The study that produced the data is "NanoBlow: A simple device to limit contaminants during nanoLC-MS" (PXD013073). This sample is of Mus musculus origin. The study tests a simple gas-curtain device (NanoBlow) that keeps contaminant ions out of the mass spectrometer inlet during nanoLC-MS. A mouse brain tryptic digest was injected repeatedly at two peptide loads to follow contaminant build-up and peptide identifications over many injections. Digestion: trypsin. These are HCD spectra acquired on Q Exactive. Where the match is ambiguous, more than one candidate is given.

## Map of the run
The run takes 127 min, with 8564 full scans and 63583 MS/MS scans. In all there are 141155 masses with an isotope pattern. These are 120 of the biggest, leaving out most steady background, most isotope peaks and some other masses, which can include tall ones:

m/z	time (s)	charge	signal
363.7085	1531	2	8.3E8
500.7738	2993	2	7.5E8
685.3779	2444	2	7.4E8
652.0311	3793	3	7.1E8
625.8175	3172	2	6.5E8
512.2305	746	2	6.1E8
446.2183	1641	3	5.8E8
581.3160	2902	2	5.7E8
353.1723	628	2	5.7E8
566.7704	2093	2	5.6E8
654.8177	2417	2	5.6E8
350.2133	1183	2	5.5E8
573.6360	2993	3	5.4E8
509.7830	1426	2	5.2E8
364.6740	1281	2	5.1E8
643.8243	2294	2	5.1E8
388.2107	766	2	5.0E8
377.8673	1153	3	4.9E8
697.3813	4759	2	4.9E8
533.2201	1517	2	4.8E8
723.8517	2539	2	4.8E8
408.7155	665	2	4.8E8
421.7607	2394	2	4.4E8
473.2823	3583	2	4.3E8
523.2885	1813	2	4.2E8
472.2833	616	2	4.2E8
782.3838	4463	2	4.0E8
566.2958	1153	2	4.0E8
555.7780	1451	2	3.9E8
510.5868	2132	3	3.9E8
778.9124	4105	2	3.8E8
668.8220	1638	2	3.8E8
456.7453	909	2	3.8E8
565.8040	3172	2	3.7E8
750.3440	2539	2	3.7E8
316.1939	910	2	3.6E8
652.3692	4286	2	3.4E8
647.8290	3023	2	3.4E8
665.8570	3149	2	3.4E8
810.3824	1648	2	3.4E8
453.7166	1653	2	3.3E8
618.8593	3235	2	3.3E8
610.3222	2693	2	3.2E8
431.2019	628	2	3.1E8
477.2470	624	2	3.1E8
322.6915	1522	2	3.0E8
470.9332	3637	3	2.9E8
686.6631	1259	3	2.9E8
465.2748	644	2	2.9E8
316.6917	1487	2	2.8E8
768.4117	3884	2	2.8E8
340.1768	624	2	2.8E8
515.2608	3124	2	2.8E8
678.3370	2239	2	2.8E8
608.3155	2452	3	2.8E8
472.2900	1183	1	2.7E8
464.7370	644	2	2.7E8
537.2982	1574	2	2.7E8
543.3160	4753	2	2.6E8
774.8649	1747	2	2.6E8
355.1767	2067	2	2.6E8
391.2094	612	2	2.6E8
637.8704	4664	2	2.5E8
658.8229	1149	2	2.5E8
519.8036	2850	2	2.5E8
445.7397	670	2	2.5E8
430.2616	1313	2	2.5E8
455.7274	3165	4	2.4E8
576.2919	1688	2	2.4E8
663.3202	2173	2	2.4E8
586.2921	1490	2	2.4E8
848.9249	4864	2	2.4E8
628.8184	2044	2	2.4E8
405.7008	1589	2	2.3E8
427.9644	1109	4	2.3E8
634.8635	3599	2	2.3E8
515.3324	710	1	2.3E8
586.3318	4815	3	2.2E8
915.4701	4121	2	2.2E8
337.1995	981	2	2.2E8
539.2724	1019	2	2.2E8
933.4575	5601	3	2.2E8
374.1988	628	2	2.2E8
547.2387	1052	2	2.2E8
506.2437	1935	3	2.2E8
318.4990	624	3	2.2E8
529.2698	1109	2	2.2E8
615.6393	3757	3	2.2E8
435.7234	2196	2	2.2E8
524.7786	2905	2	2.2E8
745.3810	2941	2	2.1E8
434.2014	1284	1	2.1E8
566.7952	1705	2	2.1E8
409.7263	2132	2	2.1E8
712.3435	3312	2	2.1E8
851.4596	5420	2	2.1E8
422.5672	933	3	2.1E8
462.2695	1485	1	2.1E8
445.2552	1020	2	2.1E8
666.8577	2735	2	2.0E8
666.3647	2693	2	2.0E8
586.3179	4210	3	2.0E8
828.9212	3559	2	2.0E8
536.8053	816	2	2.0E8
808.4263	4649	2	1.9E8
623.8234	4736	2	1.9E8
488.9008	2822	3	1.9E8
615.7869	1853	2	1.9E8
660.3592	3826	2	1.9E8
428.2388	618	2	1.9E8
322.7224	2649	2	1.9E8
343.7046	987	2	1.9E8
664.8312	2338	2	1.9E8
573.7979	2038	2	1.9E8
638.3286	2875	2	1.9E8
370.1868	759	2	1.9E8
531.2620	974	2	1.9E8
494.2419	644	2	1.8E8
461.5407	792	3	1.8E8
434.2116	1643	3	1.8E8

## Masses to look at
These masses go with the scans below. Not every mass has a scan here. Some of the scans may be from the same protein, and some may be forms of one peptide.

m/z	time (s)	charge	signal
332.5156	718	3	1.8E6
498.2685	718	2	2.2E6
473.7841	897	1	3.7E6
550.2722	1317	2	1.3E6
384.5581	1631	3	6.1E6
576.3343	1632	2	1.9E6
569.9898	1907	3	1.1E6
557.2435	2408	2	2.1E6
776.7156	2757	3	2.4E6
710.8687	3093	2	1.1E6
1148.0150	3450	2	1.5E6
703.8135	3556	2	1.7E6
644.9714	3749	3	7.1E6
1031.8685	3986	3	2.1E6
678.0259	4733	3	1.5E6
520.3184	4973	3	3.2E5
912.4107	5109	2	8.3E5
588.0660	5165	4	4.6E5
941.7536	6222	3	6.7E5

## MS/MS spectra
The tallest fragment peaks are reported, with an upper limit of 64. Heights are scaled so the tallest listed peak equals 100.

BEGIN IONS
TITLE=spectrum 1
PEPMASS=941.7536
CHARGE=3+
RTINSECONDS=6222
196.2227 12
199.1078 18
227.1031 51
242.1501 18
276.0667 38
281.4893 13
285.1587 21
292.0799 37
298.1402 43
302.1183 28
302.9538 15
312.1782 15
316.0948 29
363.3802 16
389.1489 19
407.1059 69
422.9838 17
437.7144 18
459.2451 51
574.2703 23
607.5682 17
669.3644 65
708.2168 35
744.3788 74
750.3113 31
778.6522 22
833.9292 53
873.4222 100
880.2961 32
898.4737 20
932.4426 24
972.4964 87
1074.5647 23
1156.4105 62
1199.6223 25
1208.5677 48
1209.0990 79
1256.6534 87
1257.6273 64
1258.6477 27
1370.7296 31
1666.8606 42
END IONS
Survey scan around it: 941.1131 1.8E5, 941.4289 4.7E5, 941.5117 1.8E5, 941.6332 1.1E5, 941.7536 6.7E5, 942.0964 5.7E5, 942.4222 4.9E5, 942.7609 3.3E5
Hits:
- MC[Carbamidomethyl]DPGM[Oxidation]TAFEPEALGNLVEGLDFHR with an M+1 precursor [highly likely, 90%]
Source protein: Calcium/calmodulin-dependent protein kinase type II subunit alpha (Camk2a, P11798)
Matched peaks:
EP-CO internal	199.11
EP internal	227.10
ALG internal	242.15
C[Carbamidomethyl]D internal	276.07
LGN internal	285.16
b2+	292.08
PEA internal	298.14
PGM[Oxidation] internal	302.12
y2+	312.18
b3+	407.11
y3+	459.25
y4+	574.27
b6+	708.22
y6+	744.38
y15++	833.93
y7+	873.42
b8+	880.30
y8+	972.50
b10+	1156.41
y10+	1199.62
y22++	1208.57
y11+	1256.65
y15+	1666.86

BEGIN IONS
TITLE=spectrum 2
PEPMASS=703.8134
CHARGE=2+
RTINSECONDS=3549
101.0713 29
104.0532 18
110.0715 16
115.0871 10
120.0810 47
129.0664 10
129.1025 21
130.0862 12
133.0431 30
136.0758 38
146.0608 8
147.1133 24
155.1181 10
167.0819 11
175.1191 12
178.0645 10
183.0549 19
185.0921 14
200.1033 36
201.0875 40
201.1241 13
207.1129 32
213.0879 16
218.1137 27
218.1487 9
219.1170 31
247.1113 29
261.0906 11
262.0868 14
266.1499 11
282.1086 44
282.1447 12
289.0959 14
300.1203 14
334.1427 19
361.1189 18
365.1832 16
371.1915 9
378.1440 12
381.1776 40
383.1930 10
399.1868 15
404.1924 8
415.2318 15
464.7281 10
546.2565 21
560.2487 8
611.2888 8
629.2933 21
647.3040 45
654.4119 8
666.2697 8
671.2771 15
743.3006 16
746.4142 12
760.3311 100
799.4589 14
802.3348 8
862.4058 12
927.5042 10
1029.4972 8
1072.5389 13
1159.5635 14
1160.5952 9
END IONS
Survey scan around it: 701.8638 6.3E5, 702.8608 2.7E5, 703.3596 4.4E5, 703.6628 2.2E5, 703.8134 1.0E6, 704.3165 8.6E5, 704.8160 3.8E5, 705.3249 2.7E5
Hits:
- DPSVFTPPSTC[Carbamidomethyl]QA [almost certain, 99%]
Source protein: Mammalian ependymin-related protein 1 (Epdr1, Q99M71)
Matched peaks:
imm. Q	101.07
imm. F	120.08
imm. C(cam)	133.04
a2+	185.09
y2-H2O+	200.10
y2-NH3+	201.09
b2+	213.09
y2+	218.11
TC[Carbamidomethyl] internal	262.09
b3-H2O+	282.11
PPS internal	282.14
C[Carbamidomethyl]Q internal	289.10
b3+	300.12
y3-NH3+	361.12
a4+	371.19
y3+	378.14
b4-H2O+	381.18
TPPS internal	383.19
b4+	399.19
b5+	546.26
b6-H2O+	629.29
b6+	647.30
y7-NH3+	743.30
y7+	760.33
b10+	1029.50

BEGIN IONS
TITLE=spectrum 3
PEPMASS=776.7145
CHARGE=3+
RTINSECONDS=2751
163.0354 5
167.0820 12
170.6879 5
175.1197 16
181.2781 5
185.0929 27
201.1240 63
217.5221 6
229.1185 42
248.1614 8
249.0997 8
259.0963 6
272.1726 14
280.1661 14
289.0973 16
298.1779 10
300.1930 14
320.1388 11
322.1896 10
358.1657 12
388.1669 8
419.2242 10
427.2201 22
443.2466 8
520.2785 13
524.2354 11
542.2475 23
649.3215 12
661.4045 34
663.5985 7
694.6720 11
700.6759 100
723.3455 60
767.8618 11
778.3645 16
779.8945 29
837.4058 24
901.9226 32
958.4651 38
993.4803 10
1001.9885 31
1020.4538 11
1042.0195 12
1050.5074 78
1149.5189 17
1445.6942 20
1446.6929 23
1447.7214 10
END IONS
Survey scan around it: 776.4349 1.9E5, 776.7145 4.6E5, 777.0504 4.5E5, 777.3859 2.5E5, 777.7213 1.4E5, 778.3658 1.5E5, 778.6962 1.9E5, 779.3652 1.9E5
Hits:
- VEPSLEDLPAKENQEETGNTK [almost certain, 99%]
Source protein: Ermin (Ermn, Q5EBJ4)
Matched peaks:
PS-H2O internal	167.08
PS internal	185.09
a2+	201.12
b2+	229.12
y2+	248.16
a3+	298.18
y4+	419.22
EPSL internal	427.22
y5+	520.28
PSLED internal	542.25
y6+	649.32
y19+++	700.68
y13++	723.35
y7+	778.36
y14++	779.89
y15++	837.41
y16++	901.92
y17++	958.47
y18-NH3++	993.48
y18++	1001.99
y9+	1020.45
y19++	1050.51
y10+	1149.52
y13+	1445.69
y13+ 13C	1446.69

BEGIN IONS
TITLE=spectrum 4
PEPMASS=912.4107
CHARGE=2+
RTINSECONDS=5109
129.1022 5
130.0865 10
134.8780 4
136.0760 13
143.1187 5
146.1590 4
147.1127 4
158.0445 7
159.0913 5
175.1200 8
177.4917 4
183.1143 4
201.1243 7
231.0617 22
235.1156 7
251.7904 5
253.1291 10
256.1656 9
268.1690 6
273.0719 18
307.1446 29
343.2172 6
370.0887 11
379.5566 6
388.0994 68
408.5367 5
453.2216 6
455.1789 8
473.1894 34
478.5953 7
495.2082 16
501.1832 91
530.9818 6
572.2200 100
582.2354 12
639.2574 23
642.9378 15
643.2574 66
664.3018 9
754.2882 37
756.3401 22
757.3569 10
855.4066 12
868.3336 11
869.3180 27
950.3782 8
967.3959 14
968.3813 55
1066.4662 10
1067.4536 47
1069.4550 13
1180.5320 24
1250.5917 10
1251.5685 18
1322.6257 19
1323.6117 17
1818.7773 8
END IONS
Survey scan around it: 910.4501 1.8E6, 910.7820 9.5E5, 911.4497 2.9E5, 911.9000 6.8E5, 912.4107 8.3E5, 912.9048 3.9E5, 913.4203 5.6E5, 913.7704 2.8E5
Hits:
- DDELTALVVDNGSGMC[Carbamidomethyl]K [almost certain, 98%]
Source protein: Beta-actin-like protein 2 (Actbl2, Q8BFZ3)
Matched peaks:
y1-H2O+	129.10
y1-NH3+	130.09
y1+	147.11
b2+	231.06
y2+	307.14
b4-H2O+	455.18
b4+	473.19
y4+	495.21
y5+	582.24
y6+	639.26
y8+	868.33
y9-NH3+	950.38
y9+	967.40
y10+	1066.47
y12+	1250.59

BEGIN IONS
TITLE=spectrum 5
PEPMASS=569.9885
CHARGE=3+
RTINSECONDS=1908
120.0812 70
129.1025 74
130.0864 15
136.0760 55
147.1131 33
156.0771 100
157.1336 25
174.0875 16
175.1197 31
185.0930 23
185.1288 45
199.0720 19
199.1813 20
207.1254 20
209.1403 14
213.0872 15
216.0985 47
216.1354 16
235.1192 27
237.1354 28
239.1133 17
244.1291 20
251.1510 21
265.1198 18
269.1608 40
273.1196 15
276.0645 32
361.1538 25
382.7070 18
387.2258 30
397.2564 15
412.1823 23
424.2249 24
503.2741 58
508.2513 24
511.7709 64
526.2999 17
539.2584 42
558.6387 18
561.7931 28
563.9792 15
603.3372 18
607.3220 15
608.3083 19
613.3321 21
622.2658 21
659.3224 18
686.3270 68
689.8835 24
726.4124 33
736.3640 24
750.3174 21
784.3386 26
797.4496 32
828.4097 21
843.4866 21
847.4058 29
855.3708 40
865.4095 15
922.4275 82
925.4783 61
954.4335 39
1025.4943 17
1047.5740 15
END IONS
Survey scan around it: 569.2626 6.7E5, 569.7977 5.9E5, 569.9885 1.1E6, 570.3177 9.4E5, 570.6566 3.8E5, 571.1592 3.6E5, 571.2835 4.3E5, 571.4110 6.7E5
Hits:
- NSKPVHTTILNPHIH [almost certain, 99%]
Source protein: Calcium/calmodulin-dependent protein kinase type II subunit alpha (Camk2a, P11798)
Matched peaks:
y1+	156.08
a2+	174.09
y2-H2O+	251.15
y2+	269.16
b7++	382.71
b8-H2O++	424.22
y4+	503.27
b5+	526.30
precursor-H2O+++	563.98
b11++	603.34
y12++	689.88
y14++	797.45
y7+	843.49

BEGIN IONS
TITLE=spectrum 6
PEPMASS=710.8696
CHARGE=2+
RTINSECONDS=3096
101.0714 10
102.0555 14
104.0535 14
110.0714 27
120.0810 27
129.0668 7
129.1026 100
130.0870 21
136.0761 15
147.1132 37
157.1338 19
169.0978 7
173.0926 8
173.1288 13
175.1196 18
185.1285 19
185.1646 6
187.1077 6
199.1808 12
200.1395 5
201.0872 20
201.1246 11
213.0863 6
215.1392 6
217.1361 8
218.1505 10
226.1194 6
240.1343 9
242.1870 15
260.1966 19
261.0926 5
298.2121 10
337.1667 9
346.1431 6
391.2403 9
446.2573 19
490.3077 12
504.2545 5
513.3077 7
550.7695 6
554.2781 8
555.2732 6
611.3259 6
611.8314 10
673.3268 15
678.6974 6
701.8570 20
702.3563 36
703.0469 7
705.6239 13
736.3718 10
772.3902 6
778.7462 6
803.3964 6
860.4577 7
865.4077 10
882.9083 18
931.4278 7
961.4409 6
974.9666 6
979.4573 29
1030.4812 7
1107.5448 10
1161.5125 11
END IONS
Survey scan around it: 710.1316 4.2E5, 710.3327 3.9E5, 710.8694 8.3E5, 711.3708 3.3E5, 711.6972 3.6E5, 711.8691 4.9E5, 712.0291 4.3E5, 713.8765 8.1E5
Hits:
- EALKNEMDVMIK [almost certain, 99%]
Source protein: Inositol monophosphatase 1 (Impa1, O55023)
Matched peaks:
a1+	102.06
imm. M	104.05
y1-H2O+	129.10
y1-NH3+	130.09
y1+	147.11
a2+	173.09
b2+	201.09
y2-H2O+	242.19
y2+	260.20
MDV internal	346.14
y3+	391.24
y4+	490.31
y9++	554.28
precursor-H2O++	701.86
precursor-NH3++	702.36
y6+	736.37
y7+	865.41
b8+	931.43
y8-H2O+	961.44
y8+	979.46
b9+	1030.48
y9+	1107.54
b10+	1161.51

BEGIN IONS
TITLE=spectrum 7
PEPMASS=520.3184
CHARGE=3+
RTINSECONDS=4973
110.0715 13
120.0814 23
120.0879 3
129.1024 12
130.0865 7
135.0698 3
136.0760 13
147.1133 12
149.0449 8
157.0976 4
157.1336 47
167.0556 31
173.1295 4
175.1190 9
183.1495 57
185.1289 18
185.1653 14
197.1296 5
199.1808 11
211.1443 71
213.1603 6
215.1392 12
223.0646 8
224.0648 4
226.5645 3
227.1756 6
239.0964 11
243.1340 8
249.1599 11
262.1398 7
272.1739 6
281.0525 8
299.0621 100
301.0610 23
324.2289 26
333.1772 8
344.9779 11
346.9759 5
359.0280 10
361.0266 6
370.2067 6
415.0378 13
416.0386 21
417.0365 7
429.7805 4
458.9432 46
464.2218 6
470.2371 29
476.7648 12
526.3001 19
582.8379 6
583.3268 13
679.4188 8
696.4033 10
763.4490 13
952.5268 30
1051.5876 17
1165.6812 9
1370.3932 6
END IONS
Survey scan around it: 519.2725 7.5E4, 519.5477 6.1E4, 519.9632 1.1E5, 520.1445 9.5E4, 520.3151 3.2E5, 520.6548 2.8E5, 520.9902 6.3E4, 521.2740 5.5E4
Hits:
- ALPLIVGAQLIHADK [almost certain, 99%]
Source protein: Heterochromatin protein 1-binding protein 3 (Hp1bp3, Q3TEA8)
Matched peaks:
imm. H	110.07
y1-H2O+	129.10
y1-NH3+	130.09
y1+	147.11
a2+	157.13
b2+	185.13
y2+	262.14
LPL internal	324.23
y3+	333.18
GAQL internal	370.21
y13+++	458.94
y4+	470.24
y9++	476.76
y10++	526.30
y11++	582.84
y5+	583.33
y6+	696.40
y9+	952.53
y10+	1051.59

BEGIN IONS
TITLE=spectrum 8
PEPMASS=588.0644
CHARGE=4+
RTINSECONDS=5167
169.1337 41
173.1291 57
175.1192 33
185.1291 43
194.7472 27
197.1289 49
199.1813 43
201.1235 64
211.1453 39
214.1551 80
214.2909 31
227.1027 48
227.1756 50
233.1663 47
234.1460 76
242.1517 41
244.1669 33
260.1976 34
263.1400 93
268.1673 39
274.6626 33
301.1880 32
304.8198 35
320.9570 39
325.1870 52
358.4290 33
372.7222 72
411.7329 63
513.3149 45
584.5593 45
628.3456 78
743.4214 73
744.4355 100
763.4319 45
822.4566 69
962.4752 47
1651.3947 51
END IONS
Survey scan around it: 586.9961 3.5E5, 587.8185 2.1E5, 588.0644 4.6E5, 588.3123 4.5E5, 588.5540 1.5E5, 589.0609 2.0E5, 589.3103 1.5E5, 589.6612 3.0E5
Hits: unassigned

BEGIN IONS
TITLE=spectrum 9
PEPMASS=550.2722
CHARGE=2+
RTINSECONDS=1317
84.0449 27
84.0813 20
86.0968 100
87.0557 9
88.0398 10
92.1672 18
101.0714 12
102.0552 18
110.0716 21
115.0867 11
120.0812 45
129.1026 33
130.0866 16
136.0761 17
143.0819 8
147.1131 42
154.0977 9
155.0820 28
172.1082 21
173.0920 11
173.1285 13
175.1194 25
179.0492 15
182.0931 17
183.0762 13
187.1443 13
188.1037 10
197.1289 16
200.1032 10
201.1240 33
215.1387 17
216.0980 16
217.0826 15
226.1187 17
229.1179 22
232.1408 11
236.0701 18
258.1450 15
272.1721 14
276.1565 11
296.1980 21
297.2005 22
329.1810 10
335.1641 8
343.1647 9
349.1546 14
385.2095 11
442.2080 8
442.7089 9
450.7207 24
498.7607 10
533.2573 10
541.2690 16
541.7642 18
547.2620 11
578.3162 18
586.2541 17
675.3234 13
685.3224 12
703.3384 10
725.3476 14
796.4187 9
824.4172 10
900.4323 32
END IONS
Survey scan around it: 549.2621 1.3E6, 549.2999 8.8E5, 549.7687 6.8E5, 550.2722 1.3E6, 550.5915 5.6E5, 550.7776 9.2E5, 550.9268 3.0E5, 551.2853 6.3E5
Hits:
- QAPQQWEGR [almost certain, 98%]
Source protein: Mammalian ependymin-related protein 1 (Epdr1, Q99M71)
Matched peaks:
imm. E-H2O	84.04
a1+	101.07
imm. E	102.06
a2+	172.11
y1+	175.12
b2-H2O+	182.09
b2-NH3+	183.08
b2+	200.10
y2+	232.14
y7-NH3++	442.21
y7-NH3++ 13C	442.71
y7++	450.72
precursor-H2O++	541.27
y4+	547.26
y5+	675.32
y7+	900.43

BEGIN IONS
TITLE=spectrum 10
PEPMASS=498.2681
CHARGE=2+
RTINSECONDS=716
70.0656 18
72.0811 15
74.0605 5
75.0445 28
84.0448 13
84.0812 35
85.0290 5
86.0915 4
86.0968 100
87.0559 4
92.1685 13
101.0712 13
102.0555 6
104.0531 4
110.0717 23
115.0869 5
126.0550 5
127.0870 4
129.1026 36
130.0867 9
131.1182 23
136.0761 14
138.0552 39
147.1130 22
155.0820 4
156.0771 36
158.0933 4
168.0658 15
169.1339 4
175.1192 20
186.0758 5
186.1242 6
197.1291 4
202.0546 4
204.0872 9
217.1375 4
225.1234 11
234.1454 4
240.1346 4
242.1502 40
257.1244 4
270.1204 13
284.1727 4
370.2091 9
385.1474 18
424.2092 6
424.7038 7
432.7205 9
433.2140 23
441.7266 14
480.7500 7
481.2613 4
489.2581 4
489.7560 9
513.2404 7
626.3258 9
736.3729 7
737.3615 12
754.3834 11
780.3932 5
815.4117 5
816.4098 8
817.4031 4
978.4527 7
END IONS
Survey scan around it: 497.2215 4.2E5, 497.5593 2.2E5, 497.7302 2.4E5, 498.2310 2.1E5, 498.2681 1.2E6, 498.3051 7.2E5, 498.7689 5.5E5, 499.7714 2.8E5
Hits:
- LQQHAAAEK [almost certain, 98%]
Source protein: Ankyrin repeat domain-containing protein 6 (Ankrd6, Q69ZU8)
Matched peaks:
imm. E-H2O	84.04
imm. K-NH3	84.08
imm. L/I	86.10
imm. Q	101.07
imm. E	102.06
imm. H	110.07
y1-H2O+	129.10
y1-NH3+	130.09
y1+	147.11
b2-NH3+	225.12
b2+	242.15
b3+	370.21
y8-H2O++	432.72
y8-NH3++	433.21
y8++	441.73
precursor-NH3++	489.76
y6+	626.33
y7-H2O+	736.37
y7-NH3+	737.36
y7+	754.38

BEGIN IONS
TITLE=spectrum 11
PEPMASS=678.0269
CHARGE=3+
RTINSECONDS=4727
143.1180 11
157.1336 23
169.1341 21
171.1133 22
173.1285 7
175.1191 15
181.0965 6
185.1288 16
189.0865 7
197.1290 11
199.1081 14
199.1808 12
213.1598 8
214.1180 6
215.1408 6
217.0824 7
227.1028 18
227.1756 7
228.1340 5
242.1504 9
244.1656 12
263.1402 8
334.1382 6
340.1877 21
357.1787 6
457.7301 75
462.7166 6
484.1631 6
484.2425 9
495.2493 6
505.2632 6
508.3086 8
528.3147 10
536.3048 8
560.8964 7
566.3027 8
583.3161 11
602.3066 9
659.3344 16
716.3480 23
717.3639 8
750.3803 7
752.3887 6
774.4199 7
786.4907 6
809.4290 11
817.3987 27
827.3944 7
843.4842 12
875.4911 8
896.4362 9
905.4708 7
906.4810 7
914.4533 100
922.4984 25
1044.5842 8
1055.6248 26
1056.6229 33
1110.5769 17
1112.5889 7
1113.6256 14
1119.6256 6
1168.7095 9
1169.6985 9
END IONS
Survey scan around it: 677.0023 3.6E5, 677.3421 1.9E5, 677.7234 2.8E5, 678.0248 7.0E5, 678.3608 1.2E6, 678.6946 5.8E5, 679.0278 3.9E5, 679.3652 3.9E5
Hits:
- GIVNGAAPELPVPTGGPMAGAR [almost certain, 99%]
Source protein: V-type proton ATPase subunit B, brain isoform (Atp6v1b2, P62814)
Matched peaks:
a2+	143.12
PV-CO internal	169.13
b2+	171.11
y1+	175.12
PT-H2O internal	181.10
PV internal	197.13
PT internal	199.11
IV internal	213.16
VN internal	214.12
PE internal	227.10
PEL internal	340.19
y10++	457.73
b6-NH3+	495.25
y5+	505.26
PELPV internal	536.30
b7-NH3+	566.30
b7+	583.32
y6+	602.31
y7+	659.33
y8+	716.35
y16-NH3++	752.39
b9+	809.43
y9+	817.40
y10-H2O+	896.44
b10-NH3+	905.47
b10-NH3+ 13C	906.48
y10+	914.45
b10+	922.50
y12+	1110.58

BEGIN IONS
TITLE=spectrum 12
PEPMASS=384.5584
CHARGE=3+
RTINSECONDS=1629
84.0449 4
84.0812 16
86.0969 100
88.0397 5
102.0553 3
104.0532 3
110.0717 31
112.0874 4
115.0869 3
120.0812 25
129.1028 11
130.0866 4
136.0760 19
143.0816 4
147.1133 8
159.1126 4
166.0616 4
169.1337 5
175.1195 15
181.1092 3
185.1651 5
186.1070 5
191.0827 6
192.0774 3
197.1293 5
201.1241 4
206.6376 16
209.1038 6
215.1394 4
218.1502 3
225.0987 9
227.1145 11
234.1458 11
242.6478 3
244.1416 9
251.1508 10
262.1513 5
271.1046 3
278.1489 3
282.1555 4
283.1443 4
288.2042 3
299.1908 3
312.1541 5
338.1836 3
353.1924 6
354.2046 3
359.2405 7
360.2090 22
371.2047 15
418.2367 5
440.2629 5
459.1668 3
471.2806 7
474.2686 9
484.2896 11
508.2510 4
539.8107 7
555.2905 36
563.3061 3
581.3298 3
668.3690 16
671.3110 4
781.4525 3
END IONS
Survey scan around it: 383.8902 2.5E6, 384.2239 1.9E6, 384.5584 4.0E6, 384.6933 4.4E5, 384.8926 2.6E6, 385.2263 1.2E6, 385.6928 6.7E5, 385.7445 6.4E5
Hits:
- SRPVDILHSK [almost certain, 99%]
Source protein: Ermin (Ermn, Q5EBJ4)
Matched peaks:
imm. K-NH3	84.08
imm. L/I	86.10
imm. D	88.04
imm. H	110.07
imm. R-NH3	112.09
y1-H2O+	129.10
y1-NH3+	130.09
y1+	147.11
PV-CO internal	169.13
y3++	186.11
PV internal	197.13
HS internal	225.10
b2-NH3+	227.11
y2+	234.15
y4++	242.65
b2+	244.14
LH internal	251.15
b5++	278.15
y5++	299.19
PVD internal	312.15
LHS internal	338.18
y3-H2O+	353.19
y3+	371.20
b4+	440.26
y4+	484.29
b5+	555.29
b6+	668.37
b7+	781.45

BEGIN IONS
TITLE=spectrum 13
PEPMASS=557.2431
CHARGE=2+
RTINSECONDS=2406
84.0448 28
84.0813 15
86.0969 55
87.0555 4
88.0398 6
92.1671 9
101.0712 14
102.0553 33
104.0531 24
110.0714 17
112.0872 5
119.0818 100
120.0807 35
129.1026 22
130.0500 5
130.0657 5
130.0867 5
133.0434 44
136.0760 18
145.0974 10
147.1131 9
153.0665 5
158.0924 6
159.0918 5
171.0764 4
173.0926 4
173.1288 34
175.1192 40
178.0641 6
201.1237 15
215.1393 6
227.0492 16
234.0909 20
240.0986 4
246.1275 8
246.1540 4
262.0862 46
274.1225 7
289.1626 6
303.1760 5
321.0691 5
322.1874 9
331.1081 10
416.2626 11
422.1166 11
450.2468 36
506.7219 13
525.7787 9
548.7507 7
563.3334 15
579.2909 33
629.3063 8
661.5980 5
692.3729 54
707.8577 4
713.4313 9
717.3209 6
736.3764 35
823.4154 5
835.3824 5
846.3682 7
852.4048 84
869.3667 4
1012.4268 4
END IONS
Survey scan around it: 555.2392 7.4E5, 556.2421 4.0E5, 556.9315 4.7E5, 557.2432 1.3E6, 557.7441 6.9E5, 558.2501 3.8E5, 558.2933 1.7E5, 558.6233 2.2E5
Hits:
- TC[Carbamidomethyl]C[Carbamidomethyl]LEGAFR [almost certain, 99%]
Source protein: Voltage-dependent calcium channel gamma-3 subunit (Cacng3, Q9JJV5)
Matched peaks:
imm. E-H2O	84.04
imm. L/I	86.10
imm. E	102.06
imm. R-NH3	112.09
imm. F	120.08
imm. C(cam)	133.04
y1-NH3+	158.09
y1+	175.12
a2+	234.09
C[Carbamidomethyl]L-CO internal	246.13
b2+	262.09
C[Carbamidomethyl]L internal	274.12
C[Carbamidomethyl]C[Carbamidomethyl] internal	321.07
y2+	322.19
b3+	422.12
y4+	450.25
y8++	506.72
y5+	579.29
y6+	692.37
y7-NH3+	835.38
y7+	852.40
y8+	1012.43

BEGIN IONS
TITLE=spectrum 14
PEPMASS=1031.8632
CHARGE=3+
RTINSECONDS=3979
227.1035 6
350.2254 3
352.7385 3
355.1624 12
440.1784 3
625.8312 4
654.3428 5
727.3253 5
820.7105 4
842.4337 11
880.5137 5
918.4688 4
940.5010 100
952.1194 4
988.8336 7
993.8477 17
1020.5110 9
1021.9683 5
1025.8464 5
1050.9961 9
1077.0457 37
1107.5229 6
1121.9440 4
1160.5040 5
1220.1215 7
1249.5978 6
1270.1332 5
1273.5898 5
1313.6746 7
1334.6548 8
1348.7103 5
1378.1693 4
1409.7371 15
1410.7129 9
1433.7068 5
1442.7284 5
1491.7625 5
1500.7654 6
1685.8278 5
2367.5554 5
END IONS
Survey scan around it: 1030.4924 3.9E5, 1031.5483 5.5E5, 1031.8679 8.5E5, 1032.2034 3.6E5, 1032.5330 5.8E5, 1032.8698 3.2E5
Hits:
- IPEQSVLLLHAC[Carbamidomethyl]AHNPTGVDPRPEQWK with an M+1 precursor [about even, 40%]
- IPEQSVLLLHAC[Carbamidomethyl]AHN[Deamidated]PTGVDPRPEQWK [less likely, 15%]
- anything else [about even, 45%]
Source protein: Aspartate aminotransferase, mitochondrial (Got2, P05202), if the peptide is right
Matched peaks, taking the likeliest candidate:
PE internal	227.10
PEQ internal	355.16
b6+	654.34
b15++	842.43
b8+	880.51
y24+++	918.47
y7+	940.50
precursor-NH3+++	1025.85
b20++	1077.05
y21++	1220.12

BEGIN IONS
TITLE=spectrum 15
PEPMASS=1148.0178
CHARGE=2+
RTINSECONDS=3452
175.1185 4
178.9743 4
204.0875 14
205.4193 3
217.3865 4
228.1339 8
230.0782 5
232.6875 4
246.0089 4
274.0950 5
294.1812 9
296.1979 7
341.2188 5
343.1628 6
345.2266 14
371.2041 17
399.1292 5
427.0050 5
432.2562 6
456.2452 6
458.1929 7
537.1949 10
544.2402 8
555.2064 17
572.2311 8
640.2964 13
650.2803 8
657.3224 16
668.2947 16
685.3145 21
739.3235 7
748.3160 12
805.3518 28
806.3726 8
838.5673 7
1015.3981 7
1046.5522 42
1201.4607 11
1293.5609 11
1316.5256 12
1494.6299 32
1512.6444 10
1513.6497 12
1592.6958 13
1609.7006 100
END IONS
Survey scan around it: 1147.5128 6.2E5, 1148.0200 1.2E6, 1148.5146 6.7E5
Hits:
- TYSC[Carbamidomethyl]RHC[Carbamidomethyl]GETFLYSMARR [less likely, 35%]
- anything else [more likely than not, 65%]
Matched peaks:
y1+	175.12
b5-H2O+	650.28
y11-NH3++	657.32
b5+	668.29
b12-NH3++	748.32
b6+	805.35
b12-H2O+	1494.63
b12+	1512.64
b12+ 13C	1513.65

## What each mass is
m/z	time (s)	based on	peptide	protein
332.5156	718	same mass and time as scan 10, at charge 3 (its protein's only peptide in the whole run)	LQQHAAAEK	Ankrd6 (rests on one peptide)
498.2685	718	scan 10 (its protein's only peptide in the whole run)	LQQHAAAEK	Ankrd6 (rests on one peptide)
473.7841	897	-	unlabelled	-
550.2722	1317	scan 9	QAPQQWEGR	Epdr1
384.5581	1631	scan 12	SRPVDILHSK	Ermn
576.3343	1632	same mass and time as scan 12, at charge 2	SRPVDILHSK	Ermn
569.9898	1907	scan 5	NSKPVHTTILNPHIH	Camk2a
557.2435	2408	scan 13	TC[Carbamidomethyl]C[Carbamidomethyl]LEGAFR	Cacng3
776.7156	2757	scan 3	VEPSLEDLPAKENQEETGNTK	Ermn
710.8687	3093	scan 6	EALKNEMDVMIK	Impa1
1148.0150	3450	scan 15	TYSC[Carbamidomethyl]RHC[Carbamidomethyl]GETFLYSMARR (only a guess)	-
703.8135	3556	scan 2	DPSVFTPPSTC[Carbamidomethyl]QA	Epdr1
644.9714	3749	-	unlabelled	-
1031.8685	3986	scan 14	IPEQSVLLLHAC[Carbamidomethyl]AHNPTGVDPRPEQWK with an M+1 precursor (only a guess)	Got2, if the peptide is right
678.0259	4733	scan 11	GIVNGAAPELPVPTGGPMAGAR	Atp6v1b2
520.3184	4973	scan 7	ALPLIVGAQLIHADK	Hp1bp3
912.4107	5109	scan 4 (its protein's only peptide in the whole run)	DDELTALVVDNGSGMC[Carbamidomethyl]K	Actbl2 (rests on one peptide)
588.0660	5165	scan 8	unlabelled	-
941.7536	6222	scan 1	MC[Carbamidomethyl]DPGM[Oxidation]TAFEPEALGNLVEGLDFHR with an M+1 precursor	Camk2a

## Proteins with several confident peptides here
- Scans 1 and 5: 2 peptides of Calcium/calmodulin-dependent protein kinase type II subunit alpha (Camk2a, P11798). These scans cover residues 372-396 and 406-420 of its 478 residues.
- Scans 2 and 9: 2 peptides of Mammalian ependymin-related protein 1 (Epdr1, Q99M71). These scans cover residues 43-51 and 200-212 of its 224 residues.
- Scans 3 and 12: 2 peptides of Ermin (Ermn, Q5EBJ4). These scans cover residues 45-65 and 158-167 of its 281 residues.